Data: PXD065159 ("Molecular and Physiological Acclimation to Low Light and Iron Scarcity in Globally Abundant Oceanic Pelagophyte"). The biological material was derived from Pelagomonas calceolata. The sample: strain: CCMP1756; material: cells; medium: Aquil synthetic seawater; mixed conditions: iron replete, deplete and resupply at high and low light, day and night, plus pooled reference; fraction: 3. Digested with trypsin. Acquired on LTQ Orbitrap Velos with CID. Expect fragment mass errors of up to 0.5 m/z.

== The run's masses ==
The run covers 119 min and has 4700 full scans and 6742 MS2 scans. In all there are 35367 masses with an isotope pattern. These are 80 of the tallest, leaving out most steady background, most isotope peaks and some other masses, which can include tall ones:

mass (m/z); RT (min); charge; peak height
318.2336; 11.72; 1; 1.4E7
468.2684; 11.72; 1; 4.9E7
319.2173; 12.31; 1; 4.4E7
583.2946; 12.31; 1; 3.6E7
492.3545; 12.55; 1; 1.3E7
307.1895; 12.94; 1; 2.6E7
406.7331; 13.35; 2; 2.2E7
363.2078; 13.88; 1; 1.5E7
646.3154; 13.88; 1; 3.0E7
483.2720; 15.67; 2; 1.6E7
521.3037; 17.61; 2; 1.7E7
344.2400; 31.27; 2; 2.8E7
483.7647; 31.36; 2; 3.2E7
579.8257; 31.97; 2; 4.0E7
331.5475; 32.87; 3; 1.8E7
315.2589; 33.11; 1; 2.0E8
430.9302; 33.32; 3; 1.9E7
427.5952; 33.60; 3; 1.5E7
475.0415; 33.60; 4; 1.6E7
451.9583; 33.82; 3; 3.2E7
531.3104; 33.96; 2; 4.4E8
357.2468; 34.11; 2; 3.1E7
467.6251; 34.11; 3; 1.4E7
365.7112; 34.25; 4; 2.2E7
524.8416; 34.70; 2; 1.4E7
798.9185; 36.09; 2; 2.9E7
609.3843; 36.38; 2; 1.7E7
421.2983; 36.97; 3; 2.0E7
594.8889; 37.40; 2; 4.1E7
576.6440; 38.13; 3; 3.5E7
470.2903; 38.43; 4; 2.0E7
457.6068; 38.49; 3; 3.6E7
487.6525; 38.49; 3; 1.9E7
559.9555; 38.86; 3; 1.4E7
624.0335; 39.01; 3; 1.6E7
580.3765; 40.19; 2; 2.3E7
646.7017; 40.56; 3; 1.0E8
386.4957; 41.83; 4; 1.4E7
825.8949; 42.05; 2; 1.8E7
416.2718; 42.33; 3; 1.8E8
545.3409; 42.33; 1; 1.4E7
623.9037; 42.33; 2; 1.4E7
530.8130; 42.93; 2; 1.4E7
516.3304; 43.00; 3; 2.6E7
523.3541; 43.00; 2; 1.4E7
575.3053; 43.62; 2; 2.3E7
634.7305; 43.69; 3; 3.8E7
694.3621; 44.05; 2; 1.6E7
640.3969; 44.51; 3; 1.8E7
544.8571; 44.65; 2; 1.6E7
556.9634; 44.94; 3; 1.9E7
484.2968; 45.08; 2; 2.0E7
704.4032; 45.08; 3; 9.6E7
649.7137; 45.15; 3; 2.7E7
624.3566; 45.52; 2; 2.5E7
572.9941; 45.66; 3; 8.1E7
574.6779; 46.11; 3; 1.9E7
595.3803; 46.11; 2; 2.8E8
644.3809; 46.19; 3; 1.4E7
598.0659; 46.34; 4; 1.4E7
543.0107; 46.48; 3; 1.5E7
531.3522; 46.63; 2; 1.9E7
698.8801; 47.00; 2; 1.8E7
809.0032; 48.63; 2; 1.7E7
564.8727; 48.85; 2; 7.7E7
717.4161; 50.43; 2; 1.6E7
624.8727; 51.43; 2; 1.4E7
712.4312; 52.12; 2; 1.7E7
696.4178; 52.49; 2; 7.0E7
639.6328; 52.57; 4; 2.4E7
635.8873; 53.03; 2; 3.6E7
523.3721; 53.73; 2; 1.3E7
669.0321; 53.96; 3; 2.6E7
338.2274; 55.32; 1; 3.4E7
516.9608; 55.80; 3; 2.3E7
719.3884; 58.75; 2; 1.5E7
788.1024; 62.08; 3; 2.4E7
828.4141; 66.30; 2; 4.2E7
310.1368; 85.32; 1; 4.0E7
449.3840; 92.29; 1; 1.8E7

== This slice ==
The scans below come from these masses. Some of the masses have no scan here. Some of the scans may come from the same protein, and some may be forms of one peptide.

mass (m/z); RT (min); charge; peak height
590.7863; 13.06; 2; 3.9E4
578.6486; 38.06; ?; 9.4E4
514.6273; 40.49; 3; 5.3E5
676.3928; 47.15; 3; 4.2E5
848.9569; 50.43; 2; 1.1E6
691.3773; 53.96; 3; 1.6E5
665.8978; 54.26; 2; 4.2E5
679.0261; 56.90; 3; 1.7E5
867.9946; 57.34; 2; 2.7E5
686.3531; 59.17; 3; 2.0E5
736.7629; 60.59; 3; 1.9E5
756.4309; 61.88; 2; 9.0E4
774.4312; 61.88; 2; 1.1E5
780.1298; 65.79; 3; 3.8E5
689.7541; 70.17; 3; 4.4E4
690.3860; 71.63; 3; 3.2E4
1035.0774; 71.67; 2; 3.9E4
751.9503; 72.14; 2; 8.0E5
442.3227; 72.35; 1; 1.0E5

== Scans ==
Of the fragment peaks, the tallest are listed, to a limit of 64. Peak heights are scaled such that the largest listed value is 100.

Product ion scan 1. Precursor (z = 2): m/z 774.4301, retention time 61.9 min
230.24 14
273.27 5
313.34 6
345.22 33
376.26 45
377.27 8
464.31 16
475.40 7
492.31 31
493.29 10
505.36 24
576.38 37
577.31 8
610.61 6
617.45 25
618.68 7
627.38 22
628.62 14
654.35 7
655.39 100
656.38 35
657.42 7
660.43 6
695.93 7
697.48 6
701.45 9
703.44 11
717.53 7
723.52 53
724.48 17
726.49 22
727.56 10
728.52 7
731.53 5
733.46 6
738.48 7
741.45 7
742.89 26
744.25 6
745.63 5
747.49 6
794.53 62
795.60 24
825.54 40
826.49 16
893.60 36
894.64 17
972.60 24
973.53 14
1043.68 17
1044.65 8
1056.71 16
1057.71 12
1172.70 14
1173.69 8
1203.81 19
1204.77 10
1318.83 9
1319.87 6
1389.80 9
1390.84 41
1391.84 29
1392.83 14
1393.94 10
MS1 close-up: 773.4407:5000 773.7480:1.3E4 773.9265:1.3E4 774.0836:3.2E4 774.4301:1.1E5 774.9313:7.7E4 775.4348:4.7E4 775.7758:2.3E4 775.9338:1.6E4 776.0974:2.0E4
Call: [TMT6plex]-DFYVAFAEK[TMT6plex] (prob. 99%)
Explained peaks:
655.39	b3
794.53	y5
723.52	y4
376.26	y1
825.54	b5
576.38	y3
893.60	y6
656.38	b3 M+1
345.22	b1
492.31	b2
505.36	y2
972.60	b6
795.60	y5 M+1
726.49	a4
627.38	a3
1203.81	y8
894.64	y6 M+1
724.48	y4 M+1
1043.68	b7
1056.71	y7
464.31	a2
826.49	b5 M+1
1172.70	b8
973.53	b6 M+1
1057.71	y7 M+1
493.29	b2 M+1
1204.77	y8 M+1
577.31	y3 M+1
377.27	y1 M+1
1044.65	b7 M+1
1173.69	b8 M+1
475.40	b2-NH3

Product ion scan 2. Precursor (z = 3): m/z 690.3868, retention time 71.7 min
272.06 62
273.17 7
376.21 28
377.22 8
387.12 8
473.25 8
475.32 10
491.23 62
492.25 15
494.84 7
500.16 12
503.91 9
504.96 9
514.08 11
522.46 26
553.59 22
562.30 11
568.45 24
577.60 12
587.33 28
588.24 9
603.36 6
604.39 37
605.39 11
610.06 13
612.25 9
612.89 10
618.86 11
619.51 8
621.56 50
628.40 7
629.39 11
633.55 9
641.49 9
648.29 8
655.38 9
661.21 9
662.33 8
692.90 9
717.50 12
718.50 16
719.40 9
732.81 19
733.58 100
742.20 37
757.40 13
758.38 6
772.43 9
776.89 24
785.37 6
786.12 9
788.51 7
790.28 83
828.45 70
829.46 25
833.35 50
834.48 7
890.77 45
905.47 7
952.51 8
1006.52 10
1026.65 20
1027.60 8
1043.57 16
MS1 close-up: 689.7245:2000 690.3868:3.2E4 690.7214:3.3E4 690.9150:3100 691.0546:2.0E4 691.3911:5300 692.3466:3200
Call: [TMT6plex]-LLGDEAPTPLFVSLDPR (prob. 99%)
Explained peaks:
828.45	b6
272.06	y2
833.35	y7
621.56	y11 2+
890.77	b15-H2O 2+
742.20	b12 2+
587.33	y5
522.46	y9 2+
829.46	b6 M+1
1026.65	b8
1043.57	y9
757.40	b5
500.16	y4
618.86	b10 2+
562.30	b9 2+
588.24	y5 M+1
504.96	b8-H2O 2+
1027.60	b8 M+1
387.12	y3
628.40	b4
834.48	y7 M+1
785.37	b13 2+
758.38	b5 M+1

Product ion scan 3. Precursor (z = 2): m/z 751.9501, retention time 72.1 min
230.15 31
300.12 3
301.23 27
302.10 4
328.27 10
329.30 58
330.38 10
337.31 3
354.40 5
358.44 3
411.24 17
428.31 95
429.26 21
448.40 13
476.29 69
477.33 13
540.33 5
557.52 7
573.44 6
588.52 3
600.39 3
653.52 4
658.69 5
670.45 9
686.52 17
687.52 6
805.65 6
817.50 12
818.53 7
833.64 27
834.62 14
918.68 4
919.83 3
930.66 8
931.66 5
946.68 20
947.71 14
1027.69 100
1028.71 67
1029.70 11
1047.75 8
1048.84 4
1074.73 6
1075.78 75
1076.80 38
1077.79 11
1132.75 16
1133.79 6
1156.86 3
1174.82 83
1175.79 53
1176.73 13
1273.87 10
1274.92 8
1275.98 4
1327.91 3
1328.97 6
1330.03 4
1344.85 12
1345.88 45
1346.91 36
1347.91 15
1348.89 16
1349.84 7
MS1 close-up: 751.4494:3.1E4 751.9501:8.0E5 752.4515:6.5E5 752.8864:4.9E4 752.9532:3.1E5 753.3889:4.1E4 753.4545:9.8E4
Call: [TMT6plex]-VFPLFLEGPVR (prob. 99%)
Explained peaks:
1027.69	y9
428.31	y4
1174.82	y10
1075.78	b7
476.29	b2
1028.71	y9 M+1
329.30	b1
1175.79	y10 M+1
1076.80	b7 M+1
301.23	a1
833.64	b5
429.26	y4 M+1
946.68	b6
411.24	y4-NH3
686.52	b4
1132.75	b8
834.62	b5 M+1
947.71	b6 M+1
477.33	b2 M+1
448.40	a2
817.50	y7
670.45	y6
1047.75	a7
930.66	y8
557.52	y5
818.53	y7 M+1
687.52	b4 M+1
1328.97	b10
1133.79	b8 M+1
573.44	b3
805.65	a5
931.66	y8 M+1
354.40	y3-NH3
540.33	y5-NH3
1330.03	b10 M+1
918.68	a6
653.52	y6-NH3
1156.86	y10-H2O

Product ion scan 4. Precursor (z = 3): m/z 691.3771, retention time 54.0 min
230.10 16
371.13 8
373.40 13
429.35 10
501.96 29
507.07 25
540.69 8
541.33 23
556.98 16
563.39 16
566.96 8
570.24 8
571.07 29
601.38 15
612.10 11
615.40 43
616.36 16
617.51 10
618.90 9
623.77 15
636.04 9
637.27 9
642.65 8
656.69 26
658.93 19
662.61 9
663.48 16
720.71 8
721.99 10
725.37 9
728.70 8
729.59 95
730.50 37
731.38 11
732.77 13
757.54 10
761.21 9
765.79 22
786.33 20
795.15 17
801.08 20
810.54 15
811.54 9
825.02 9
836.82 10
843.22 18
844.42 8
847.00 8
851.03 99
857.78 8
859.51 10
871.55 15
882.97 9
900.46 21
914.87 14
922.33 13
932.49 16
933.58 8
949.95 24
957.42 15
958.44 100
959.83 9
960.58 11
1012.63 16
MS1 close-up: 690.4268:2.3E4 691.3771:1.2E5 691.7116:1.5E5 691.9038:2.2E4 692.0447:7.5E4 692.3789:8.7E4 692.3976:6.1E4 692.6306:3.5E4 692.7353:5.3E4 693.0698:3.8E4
Call: [TMT6plex]-AQLRELAESDDLEVVR (prob. 95%)
Explained peaks:
729.59	b11 2+
615.40	y5
571.07	b8 2+
932.49	y8
616.36	y5 M+1
373.40	y3
429.35	b2
933.58	y8 M+1
566.96	y10 2+

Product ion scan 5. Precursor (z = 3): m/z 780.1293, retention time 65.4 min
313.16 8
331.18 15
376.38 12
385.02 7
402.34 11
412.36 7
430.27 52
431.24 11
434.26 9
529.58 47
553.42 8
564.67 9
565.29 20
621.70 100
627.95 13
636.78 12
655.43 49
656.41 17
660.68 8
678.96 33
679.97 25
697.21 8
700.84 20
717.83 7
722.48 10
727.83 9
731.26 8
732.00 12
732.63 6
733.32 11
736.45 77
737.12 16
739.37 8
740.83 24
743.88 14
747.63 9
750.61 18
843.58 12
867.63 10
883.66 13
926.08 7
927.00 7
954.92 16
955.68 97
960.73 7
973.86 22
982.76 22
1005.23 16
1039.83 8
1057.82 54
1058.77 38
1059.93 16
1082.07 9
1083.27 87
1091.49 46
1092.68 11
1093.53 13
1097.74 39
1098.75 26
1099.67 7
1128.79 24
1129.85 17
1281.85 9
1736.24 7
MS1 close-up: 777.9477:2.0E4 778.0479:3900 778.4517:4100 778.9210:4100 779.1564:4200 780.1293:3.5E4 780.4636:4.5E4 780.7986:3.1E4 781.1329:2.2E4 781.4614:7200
Call: [TMT6plex]-TVPQLVDDIAPTVLK[TMT6plex]DR (prob. 99%)
Explained peaks:
621.70	y9 2+
736.45	y11 2+
1057.82	y7
430.27	b2
655.43	b4
529.58	y7 2+
1097.74	b8
1058.77	y7 M+1
678.96	y10 2+
1098.75	b8 M+1
740.83	b12 2+
1128.79	y8
982.76	b7
565.29	y8 2+
750.61	b5-H2O
656.41	b4 M+1
1129.85	y8 M+1
331.18	b1
431.24	b2 M+1
402.34	a2
867.63	b6
1281.85	b10
1039.83	y7-H2O
385.02	b5 2+
412.36	b2-H2O
960.73	y6

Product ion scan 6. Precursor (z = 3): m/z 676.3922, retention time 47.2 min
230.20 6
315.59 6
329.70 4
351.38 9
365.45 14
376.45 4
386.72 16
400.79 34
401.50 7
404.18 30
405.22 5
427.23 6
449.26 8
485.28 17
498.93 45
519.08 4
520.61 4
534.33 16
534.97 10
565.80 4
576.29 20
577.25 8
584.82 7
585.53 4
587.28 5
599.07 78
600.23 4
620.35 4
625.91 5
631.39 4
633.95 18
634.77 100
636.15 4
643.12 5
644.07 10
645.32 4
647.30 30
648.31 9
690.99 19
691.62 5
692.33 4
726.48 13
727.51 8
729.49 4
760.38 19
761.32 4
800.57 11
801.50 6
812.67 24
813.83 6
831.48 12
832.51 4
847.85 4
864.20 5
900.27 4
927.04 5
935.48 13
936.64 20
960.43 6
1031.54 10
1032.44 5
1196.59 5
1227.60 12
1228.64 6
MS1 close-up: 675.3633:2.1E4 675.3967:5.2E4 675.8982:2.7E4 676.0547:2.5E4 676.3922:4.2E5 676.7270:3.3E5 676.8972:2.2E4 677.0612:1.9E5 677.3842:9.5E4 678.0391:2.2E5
Call: [TMT6plex]-AK[TMT6plex]AAPVAEALAGDAASR (prob. 99%)
Explained peaks:
634.77	b9 2+
599.07	b8 2+
498.93	b6 2+
400.79	b4 2+
647.30	y7
404.18	y4
812.67	b13 2+
576.29	y6
690.99	b10 2+
760.38	y8
534.33	b7 2+
365.45	b3 2+
726.48	b11 2+
831.48	y9
1227.60	y13
800.57	b4
1031.54	y11
648.31	y7 M+1
577.25	y6 M+1
449.26	b5 2+
801.50	b4 M+1
1228.64	y13 M+1
960.43	y10
1032.44	y11 M+1
405.22	y4 M+1
864.20	y16 2+
927.04	b16 2+
329.70	b2 2+
761.32	y8 M+1
565.80	y12 2+
729.49	b3
832.51	y9 M+1

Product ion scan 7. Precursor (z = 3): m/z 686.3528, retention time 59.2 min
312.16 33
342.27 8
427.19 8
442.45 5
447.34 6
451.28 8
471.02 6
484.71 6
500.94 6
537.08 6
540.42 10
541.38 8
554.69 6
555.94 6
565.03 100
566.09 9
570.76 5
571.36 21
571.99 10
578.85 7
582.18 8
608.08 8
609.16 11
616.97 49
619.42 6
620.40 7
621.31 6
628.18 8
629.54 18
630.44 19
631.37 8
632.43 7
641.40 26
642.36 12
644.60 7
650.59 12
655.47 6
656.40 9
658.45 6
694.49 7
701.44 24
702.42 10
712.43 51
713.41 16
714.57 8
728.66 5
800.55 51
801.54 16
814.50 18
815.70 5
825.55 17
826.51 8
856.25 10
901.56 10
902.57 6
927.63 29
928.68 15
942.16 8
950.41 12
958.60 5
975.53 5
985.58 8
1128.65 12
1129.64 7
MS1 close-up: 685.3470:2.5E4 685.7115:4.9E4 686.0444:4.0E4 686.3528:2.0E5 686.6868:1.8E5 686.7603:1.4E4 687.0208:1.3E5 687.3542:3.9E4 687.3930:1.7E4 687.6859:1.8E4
Call: [TMT6plex]-VWDAVTGNC[Carbamidomethyl]LATLDHR (prob. 99%)
Explained peaks:
712.43	y6
800.55	b5
616.97	b9 2+
312.16	y2
641.40	y5
701.44	b4
630.44	b3
629.54	y11 2+
825.55	y7
801.54	b5 M+1
713.41	y6 M+1
642.36	y5 M+1
540.42	y4
702.42	b4 M+1
901.56	b6
826.51	y7 M+1
427.19	y3
608.08	b9-H2O 2+
985.58	y8
631.37	b3 M+1
942.16	b15 2+
578.85	y10 2+
620.40	y11-H2O 2+
694.49	y6-H2O
902.57	b6 M+1
537.08	b8 2+
958.60	b7

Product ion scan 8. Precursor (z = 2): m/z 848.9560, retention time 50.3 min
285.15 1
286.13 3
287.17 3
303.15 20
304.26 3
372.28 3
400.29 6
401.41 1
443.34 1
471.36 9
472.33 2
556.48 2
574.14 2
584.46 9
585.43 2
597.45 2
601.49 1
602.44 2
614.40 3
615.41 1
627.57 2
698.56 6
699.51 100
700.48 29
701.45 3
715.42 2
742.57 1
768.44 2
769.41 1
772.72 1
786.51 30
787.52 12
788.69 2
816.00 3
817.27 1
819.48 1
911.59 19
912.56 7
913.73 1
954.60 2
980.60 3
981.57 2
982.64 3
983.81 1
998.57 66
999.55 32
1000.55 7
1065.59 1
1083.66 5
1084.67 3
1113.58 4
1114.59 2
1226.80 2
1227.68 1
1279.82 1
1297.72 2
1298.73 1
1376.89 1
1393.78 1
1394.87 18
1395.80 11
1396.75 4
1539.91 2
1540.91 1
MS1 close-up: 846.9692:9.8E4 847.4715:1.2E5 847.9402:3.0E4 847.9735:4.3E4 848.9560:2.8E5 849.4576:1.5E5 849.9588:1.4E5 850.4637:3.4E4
Call: [TMT6plex]-GLALDPDATPVDQR (prob. 99%)
Explained peaks:
699.51	b5
998.57	y9
999.55	y9 M+1
786.51	y7
700.48	b5 M+1
303.15	y2
911.59	b7
1394.87	b12
787.52	y7 M+1
1395.80	b12 M+1
471.36	b3
584.46	b4
912.56	b7 M+1
698.56	y6-NH3
1083.66	b9
1113.58	y10
614.40	y5
287.17	b1
372.28	a2
1084.67	b9 M+1
286.13	y2-NH3
982.64	b8
980.60	y9-H2O
1297.72	y12
768.44	y7-H2O
585.43	b4 M+1
715.42	y6
1114.59	y10 M+1
472.33	b3 M+1
1298.73	y12 M+1
983.81	b8 M+1
615.41	y5 M+1

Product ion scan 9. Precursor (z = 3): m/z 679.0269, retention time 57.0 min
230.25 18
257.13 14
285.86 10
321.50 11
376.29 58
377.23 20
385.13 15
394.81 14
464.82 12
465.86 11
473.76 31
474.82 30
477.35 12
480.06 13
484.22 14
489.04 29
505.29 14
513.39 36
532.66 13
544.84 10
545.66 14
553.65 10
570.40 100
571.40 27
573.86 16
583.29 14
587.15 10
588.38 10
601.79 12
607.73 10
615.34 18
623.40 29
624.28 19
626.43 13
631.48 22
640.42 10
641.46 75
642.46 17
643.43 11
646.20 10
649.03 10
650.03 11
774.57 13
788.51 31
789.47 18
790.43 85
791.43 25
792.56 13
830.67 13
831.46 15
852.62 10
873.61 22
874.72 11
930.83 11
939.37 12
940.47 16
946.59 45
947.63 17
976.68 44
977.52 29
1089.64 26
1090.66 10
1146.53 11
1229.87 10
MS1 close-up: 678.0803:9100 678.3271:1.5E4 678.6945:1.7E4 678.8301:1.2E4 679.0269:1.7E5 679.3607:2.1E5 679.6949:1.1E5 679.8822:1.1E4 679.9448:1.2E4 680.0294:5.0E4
Call: [TMT6plex]-DATTGDWIGTFAGHK[TMT6plex] (prob. 99%)
Explained peaks:
570.40	y3
790.43	b6
641.46	y4
376.29	y1
946.59	y7
976.68	b7
513.39	y2
788.51	y5
473.76	y7 2+
623.40	y9 2+ or y4-H2O
489.04	b7 2+
977.52	b7 M+1
571.40	y3 M+1
1089.64	b8
791.43	b6 M+1
377.23	y1 M+1
789.47	y5 M+1
642.46	y4 M+1
947.63	y7 M+1
573.86	b9 2+
545.66	b8 2+
394.81	y5 2+
830.67	b14 2+
321.50	y4 2+
1146.53	b9
1090.66	b8 M+1
285.86	y3 2+

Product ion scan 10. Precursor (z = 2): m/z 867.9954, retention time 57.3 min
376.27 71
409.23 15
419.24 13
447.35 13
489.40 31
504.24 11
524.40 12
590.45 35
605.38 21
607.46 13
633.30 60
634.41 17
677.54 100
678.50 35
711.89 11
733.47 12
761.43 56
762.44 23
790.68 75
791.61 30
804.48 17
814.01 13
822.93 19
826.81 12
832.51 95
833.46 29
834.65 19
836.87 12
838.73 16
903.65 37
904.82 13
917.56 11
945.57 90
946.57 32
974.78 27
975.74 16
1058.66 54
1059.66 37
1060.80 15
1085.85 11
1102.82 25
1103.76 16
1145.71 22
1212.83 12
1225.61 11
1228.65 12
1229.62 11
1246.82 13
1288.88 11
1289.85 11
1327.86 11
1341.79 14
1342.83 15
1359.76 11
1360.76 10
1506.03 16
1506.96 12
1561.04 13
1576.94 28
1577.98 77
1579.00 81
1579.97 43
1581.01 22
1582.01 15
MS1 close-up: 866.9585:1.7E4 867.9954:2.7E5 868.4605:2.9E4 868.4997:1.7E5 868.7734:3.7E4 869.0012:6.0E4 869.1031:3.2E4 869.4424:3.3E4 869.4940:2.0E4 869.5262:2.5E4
Call: [TMT6plex]-GC[Carbamidomethyl]GEQALLSTLK[TMT6plex] (prob. 99%)
Explained peaks:
677.54	y4
832.51	b6
945.57	b7
790.68	y5
376.27	y1
633.30	b4
761.43	b5
1058.66	b8
1059.66	b8 M+1
903.65	y6
678.50	y4 M+1
590.45	y3
946.57	b7 M+1
489.40	y2
791.61	y5 M+1
833.46	b6 M+1
974.78	y7
1102.82	y8
762.44	b5 M+1
1145.71	b9
605.38	a4
634.41	b4 M+1
804.48	a6
1103.76	y8 M+1
975.74	y7 M+1
1342.83	b11-NH3
1341.79	b11-H2O
1246.82	b10
419.24	a2
904.82	y6 M+1
447.35	b2
733.47	a5
1228.65	b10-H2O
504.24	b3
1288.88	y10
1229.62	b10-H2O M+1
1289.85	y10 M+1
1359.76	b11
917.56	a7
1360.76	b11 M+1

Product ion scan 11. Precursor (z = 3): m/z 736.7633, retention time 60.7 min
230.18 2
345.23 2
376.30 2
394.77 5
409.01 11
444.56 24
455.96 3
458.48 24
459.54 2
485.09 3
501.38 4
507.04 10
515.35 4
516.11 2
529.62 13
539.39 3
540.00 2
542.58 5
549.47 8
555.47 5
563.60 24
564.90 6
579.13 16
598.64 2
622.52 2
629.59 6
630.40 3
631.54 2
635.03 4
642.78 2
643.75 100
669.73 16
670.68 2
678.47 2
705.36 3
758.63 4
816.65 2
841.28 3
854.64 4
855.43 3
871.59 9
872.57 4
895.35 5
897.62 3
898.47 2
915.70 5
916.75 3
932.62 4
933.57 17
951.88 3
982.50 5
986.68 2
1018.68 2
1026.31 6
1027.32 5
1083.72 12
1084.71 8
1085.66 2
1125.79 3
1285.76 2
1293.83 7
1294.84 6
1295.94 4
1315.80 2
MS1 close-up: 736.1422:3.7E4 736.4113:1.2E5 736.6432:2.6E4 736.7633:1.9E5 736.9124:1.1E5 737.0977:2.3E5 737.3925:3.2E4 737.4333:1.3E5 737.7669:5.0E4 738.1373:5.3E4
Call: [TMT6plex]-DK[TMT6plex]NVPLPDLQELVNR (prob. 99%)
Explained peaks:
563.60	b6 2+
458.48	b4 2+
669.73	b8 2+
1083.72	y9
409.01	b3 2+
507.04	b5 2+
871.59	y7
1084.71	y9 M+1
1293.83	y11
1294.84	y11 M+1
542.58	y9 2+
915.70	b4
932.62	y14 2+
872.57	y7 M+1
758.63	y6
501.38	y4
897.62	b4-H2O
1125.79	b6
916.75	b4 M+1
986.68	y8
345.23	b1
816.65	b3
898.47	b4-H2O M+1

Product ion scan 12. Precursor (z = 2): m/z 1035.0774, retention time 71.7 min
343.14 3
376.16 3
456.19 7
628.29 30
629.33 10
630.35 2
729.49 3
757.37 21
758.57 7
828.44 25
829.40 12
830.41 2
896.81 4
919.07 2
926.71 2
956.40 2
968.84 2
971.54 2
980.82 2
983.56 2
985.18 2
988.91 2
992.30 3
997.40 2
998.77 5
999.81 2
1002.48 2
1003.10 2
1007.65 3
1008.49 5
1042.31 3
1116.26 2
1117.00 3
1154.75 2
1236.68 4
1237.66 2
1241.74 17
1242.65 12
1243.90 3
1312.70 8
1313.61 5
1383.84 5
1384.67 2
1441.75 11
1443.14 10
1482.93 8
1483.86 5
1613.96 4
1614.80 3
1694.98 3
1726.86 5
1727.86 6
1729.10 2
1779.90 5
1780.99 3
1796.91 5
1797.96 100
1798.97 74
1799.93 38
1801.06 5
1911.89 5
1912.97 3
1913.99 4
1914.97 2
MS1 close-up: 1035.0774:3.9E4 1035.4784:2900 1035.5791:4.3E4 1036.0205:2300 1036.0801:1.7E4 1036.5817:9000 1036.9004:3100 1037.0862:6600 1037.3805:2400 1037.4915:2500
Same neutral mass as scan 2, in a different charge state and at about the same time. The peaks in common include scan 2's b4, b5 and b6.
Call: [TMT6plex]-LLGDEAPTPLFVSLDPR (prob. 99%)
Explained peaks:
1797.96	b15
1798.97	b15 M+1
628.29	b4
828.44	b6
757.37	b5
1241.74	y11
1242.65	y11 M+1
829.40	b6 M+1
1441.75	y13
629.33	b4 M+1
1312.70	y12
1482.93	b12
456.19	b2
758.57	b5 M+1
1727.86	y16 M+1
1383.84	b11
1313.61	y12 M+1
1483.86	b12 M+1
1008.49	b8-H2O
1726.86	y16
1779.90	b15-H2O
1236.68	b10
729.49	a5
343.14	b1
1780.99	b15-H2O M+1
1237.66	b10 M+1
1384.67	b11 M+1

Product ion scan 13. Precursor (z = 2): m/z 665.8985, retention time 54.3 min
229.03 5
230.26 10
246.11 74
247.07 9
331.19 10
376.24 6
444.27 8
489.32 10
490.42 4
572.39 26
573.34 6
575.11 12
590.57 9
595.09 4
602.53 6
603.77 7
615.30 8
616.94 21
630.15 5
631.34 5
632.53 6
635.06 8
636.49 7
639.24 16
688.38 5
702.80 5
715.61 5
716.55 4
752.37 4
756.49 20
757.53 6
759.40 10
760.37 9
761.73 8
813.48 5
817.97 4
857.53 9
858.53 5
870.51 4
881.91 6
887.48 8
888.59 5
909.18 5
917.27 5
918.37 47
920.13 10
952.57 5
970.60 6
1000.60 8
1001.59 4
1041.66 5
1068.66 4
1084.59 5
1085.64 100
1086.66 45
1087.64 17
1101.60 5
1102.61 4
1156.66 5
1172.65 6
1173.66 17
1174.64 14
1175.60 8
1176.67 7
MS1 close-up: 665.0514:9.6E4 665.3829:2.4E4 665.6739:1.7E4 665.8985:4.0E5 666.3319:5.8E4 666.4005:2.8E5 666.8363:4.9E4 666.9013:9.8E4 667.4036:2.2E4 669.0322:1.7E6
Call: [TMT6plex]-TLQALTLDAR (prob. 99%)
Explained peaks:
1085.64	b8
246.11	y2
1086.66	b8 M+1
572.39	b3
756.49	b5
331.19	b1
759.40	y7
857.53	b6
887.48	y8
444.27	b2
615.30	a4
1000.60	y9
573.34	b3 M+1
970.60	b7
757.53	b5 M+1
229.03	y2-NH3
952.57	b7-H2O
858.53	b6 M+1
888.59	y8 M+1
1156.66	b9
688.38	y6
1001.59	y9 M+1
1068.66	b8-NH3
870.51	y8-NH3

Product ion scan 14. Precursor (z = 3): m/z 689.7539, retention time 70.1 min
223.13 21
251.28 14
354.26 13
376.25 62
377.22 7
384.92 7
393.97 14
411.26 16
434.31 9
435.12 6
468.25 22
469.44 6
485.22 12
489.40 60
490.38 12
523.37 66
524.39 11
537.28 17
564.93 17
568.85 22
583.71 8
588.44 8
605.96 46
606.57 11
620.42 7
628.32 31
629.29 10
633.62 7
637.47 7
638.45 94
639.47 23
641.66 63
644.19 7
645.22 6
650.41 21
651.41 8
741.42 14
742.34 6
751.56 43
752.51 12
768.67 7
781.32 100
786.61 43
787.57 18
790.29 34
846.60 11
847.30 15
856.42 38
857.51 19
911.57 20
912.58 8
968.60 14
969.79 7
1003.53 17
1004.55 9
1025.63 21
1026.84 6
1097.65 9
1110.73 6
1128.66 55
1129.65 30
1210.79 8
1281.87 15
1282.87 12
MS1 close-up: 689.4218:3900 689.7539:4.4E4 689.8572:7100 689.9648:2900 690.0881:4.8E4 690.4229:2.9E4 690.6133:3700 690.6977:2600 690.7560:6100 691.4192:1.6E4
Relative to scan 5, this peptide measures about 271.13 Da lighter. Recurring here: that scan's b8 and b10. Shifted by that mass, divided by the ion's charge: scan 5's y7 to 786.61 (y5 here), y7 2+ to 393.97 (y5 2+ here).
Call: [TMT6plex]-TVPQLVDDIAPTVLK[TMT6plex] (prob. 99%)
Explained peaks:
781.32	b13-H2O 2+
638.45	b4-NH3
641.66	b10 2+
376.25	y1
489.40	y2
605.96	b9 2+
786.61	y5
790.29	b13 2+
639.47	b4-NH3 M+1
650.41	y10 2+
787.57	y5 M+1
1281.87	b10
393.97	y5 2+
1282.87	b10 M+1
490.38	y2 M+1
846.60	b14 2+
1097.65	b8
1210.79	b9
588.44	y3
637.47	b4-H2O
377.22	y1 M+1

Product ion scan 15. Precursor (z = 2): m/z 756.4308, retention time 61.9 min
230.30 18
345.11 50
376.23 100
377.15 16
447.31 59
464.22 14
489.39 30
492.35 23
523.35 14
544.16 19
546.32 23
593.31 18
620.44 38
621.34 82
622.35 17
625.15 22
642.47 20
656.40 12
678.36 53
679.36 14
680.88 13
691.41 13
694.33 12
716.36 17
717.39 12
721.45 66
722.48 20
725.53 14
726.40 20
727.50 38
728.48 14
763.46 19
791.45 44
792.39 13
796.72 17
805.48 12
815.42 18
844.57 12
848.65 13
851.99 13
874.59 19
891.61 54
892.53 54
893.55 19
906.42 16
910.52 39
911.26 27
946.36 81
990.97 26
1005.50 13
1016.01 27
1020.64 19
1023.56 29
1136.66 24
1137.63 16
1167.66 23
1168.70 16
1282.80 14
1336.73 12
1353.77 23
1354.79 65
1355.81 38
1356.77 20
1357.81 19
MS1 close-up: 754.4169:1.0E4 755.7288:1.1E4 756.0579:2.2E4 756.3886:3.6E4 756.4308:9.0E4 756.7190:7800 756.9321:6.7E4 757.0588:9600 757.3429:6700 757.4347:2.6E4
Call: [TMT6plex]-DFEGLTMIK[TMT6plex] (prob. 99%)
Explained peaks:
376.23	y1
621.34	b3
721.45	y4
892.53	b6
891.61	y6
678.36	b4
345.11	b1
791.45	b5
620.44	y3
489.39	y2
1023.56	b7
1136.66	b8
1167.66	y8
492.35	b2
722.48	y4 M+1
763.46	a5
1020.64	y7
893.55	b6 M+1
593.31	a3
622.35	b3 M+1
1168.70	y8 M+1
377.15	y1 M+1
1137.63	b8 M+1
679.36	b4 M+1
464.22	a2
792.39	b5 M+1
1005.50	b7-H2O

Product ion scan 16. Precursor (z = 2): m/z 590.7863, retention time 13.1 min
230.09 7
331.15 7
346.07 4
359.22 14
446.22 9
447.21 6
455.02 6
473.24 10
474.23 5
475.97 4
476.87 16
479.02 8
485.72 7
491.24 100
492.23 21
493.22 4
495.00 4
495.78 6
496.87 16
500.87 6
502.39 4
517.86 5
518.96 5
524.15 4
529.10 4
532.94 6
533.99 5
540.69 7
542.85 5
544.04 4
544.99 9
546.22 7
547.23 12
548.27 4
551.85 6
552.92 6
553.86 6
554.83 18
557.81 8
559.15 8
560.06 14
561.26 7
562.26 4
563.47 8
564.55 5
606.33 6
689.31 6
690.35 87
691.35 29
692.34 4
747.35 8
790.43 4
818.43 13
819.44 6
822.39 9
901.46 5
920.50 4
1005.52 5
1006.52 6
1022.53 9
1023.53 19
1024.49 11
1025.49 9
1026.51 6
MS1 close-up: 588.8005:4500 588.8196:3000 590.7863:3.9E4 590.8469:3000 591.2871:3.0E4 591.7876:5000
Call: [TMT6plex]-ESEDGATSR (prob. 99%)
Explained peaks:
491.24	y5
690.35	b4
691.35	b4 M+1
492.23	y5 M+1
359.22	b1
818.43	b6
547.23	a3
473.24	y5-H2O
822.39	y8
446.22	b2
747.35	b5
331.15	a1
606.33	y6
1006.52	b8
819.44	b6 M+1
901.46	b7-H2O
790.43	a6

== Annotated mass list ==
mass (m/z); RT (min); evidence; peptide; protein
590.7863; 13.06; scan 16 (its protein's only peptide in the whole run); [TMT6plex]-ESEDGATSR; PPM-type phosphatase domain-containing protein (A0A7S4A3R2) (rests on one peptide)
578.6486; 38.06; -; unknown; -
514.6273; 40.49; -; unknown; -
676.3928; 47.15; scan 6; [TMT6plex]-AK[TMT6plex]AAPVAEALAGDAASR; Uncharacterized protein (A0A7S4A0M7)
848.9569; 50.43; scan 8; [TMT6plex]-GLALDPDATPVDQR; SH3 domain-containing protein (A0A8J2WE11)
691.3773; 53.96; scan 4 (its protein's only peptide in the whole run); [TMT6plex]-AQLRELAESDDLEVVR; Vacuolar protein sorting-associated protein 45 (A0A8J2SE02) (rests on one peptide)
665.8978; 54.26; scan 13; [TMT6plex]-TLQALTLDAR; SH3 domain-containing protein (A0A8J2WE11)
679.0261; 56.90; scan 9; [TMT6plex]-DATTGDWIGTFAGHK[TMT6plex]; Serine-threonine kinase receptor-associated protein (A0A7S3ZX57)
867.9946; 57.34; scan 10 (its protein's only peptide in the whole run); [TMT6plex]-GC[Carbamidomethyl]GEQALLSTLK[TMT6plex]; NAD(P)-binding domain-containing protein (A0A8J2WR76) (rests on one peptide)
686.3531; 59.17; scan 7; [TMT6plex]-VWDAVTGNC[Carbamidomethyl]LATLDHR; Serine-threonine kinase receptor-associated protein (A0A7S3ZX57)
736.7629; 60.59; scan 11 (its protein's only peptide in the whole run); [TMT6plex]-DK[TMT6plex]NVPLPDLQELVNR; Glucosyltransferase 24 catalytic domain-containing protein (A0A7S3ZZB4) (rests on one peptide)
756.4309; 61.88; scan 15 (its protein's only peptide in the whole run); [TMT6plex]-DFEGLTMIK[TMT6plex]; BolA-like protein (A0A7S4EB40) (rests on one peptide)
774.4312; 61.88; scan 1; [TMT6plex]-DFYVAFAEK[TMT6plex]; SH3 domain-containing protein (A0A8J2WE11)
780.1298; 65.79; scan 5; [TMT6plex]-TVPQLVDDIAPTVLK[TMT6plex]DR; Uncharacterized protein (A0A7S4A0M7)
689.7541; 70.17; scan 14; [TMT6plex]-TVPQLVDDIAPTVLK[TMT6plex]; Uncharacterized protein (A0A7S4A0M7)
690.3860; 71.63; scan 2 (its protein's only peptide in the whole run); [TMT6plex]-LLGDEAPTPLFVSLDPR; Thioredoxin domain-containing protein (A0A8J2WUE4) (rests on one peptide)
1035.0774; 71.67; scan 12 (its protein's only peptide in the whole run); [TMT6plex]-LLGDEAPTPLFVSLDPR; Thioredoxin domain-containing protein (A0A8J2WUE4) (rests on one peptide)
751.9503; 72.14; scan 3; [TMT6plex]-VFPLFLEGPVR; Uncharacterized protein (A0A7S4A0M7)
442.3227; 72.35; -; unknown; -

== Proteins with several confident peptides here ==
- Scans 1, 8 and 13: 3 peptides of SH3 domain-containing protein (PECAL_1P09120, A0A8J2WE11). These scans cover residues 49-58, 529-537 and 541-554 of its 709 residues.
- Scans 3, 5, 6 and 14: 4 peptides of Uncharacterized protein (PCAL00307_LOCUS15671, A0A7S4A0M7). These scans cover residues 207-223, 373-389 and 737-747 of its 994 residues.
- Scans 7 and 9: 2 peptides of Serine-threonine kinase receptor-associated protein (PCAL00307_LOCUS12318, A0A7S3ZX57). These scans cover residues 57-71 and 97-112 of its 353 residues.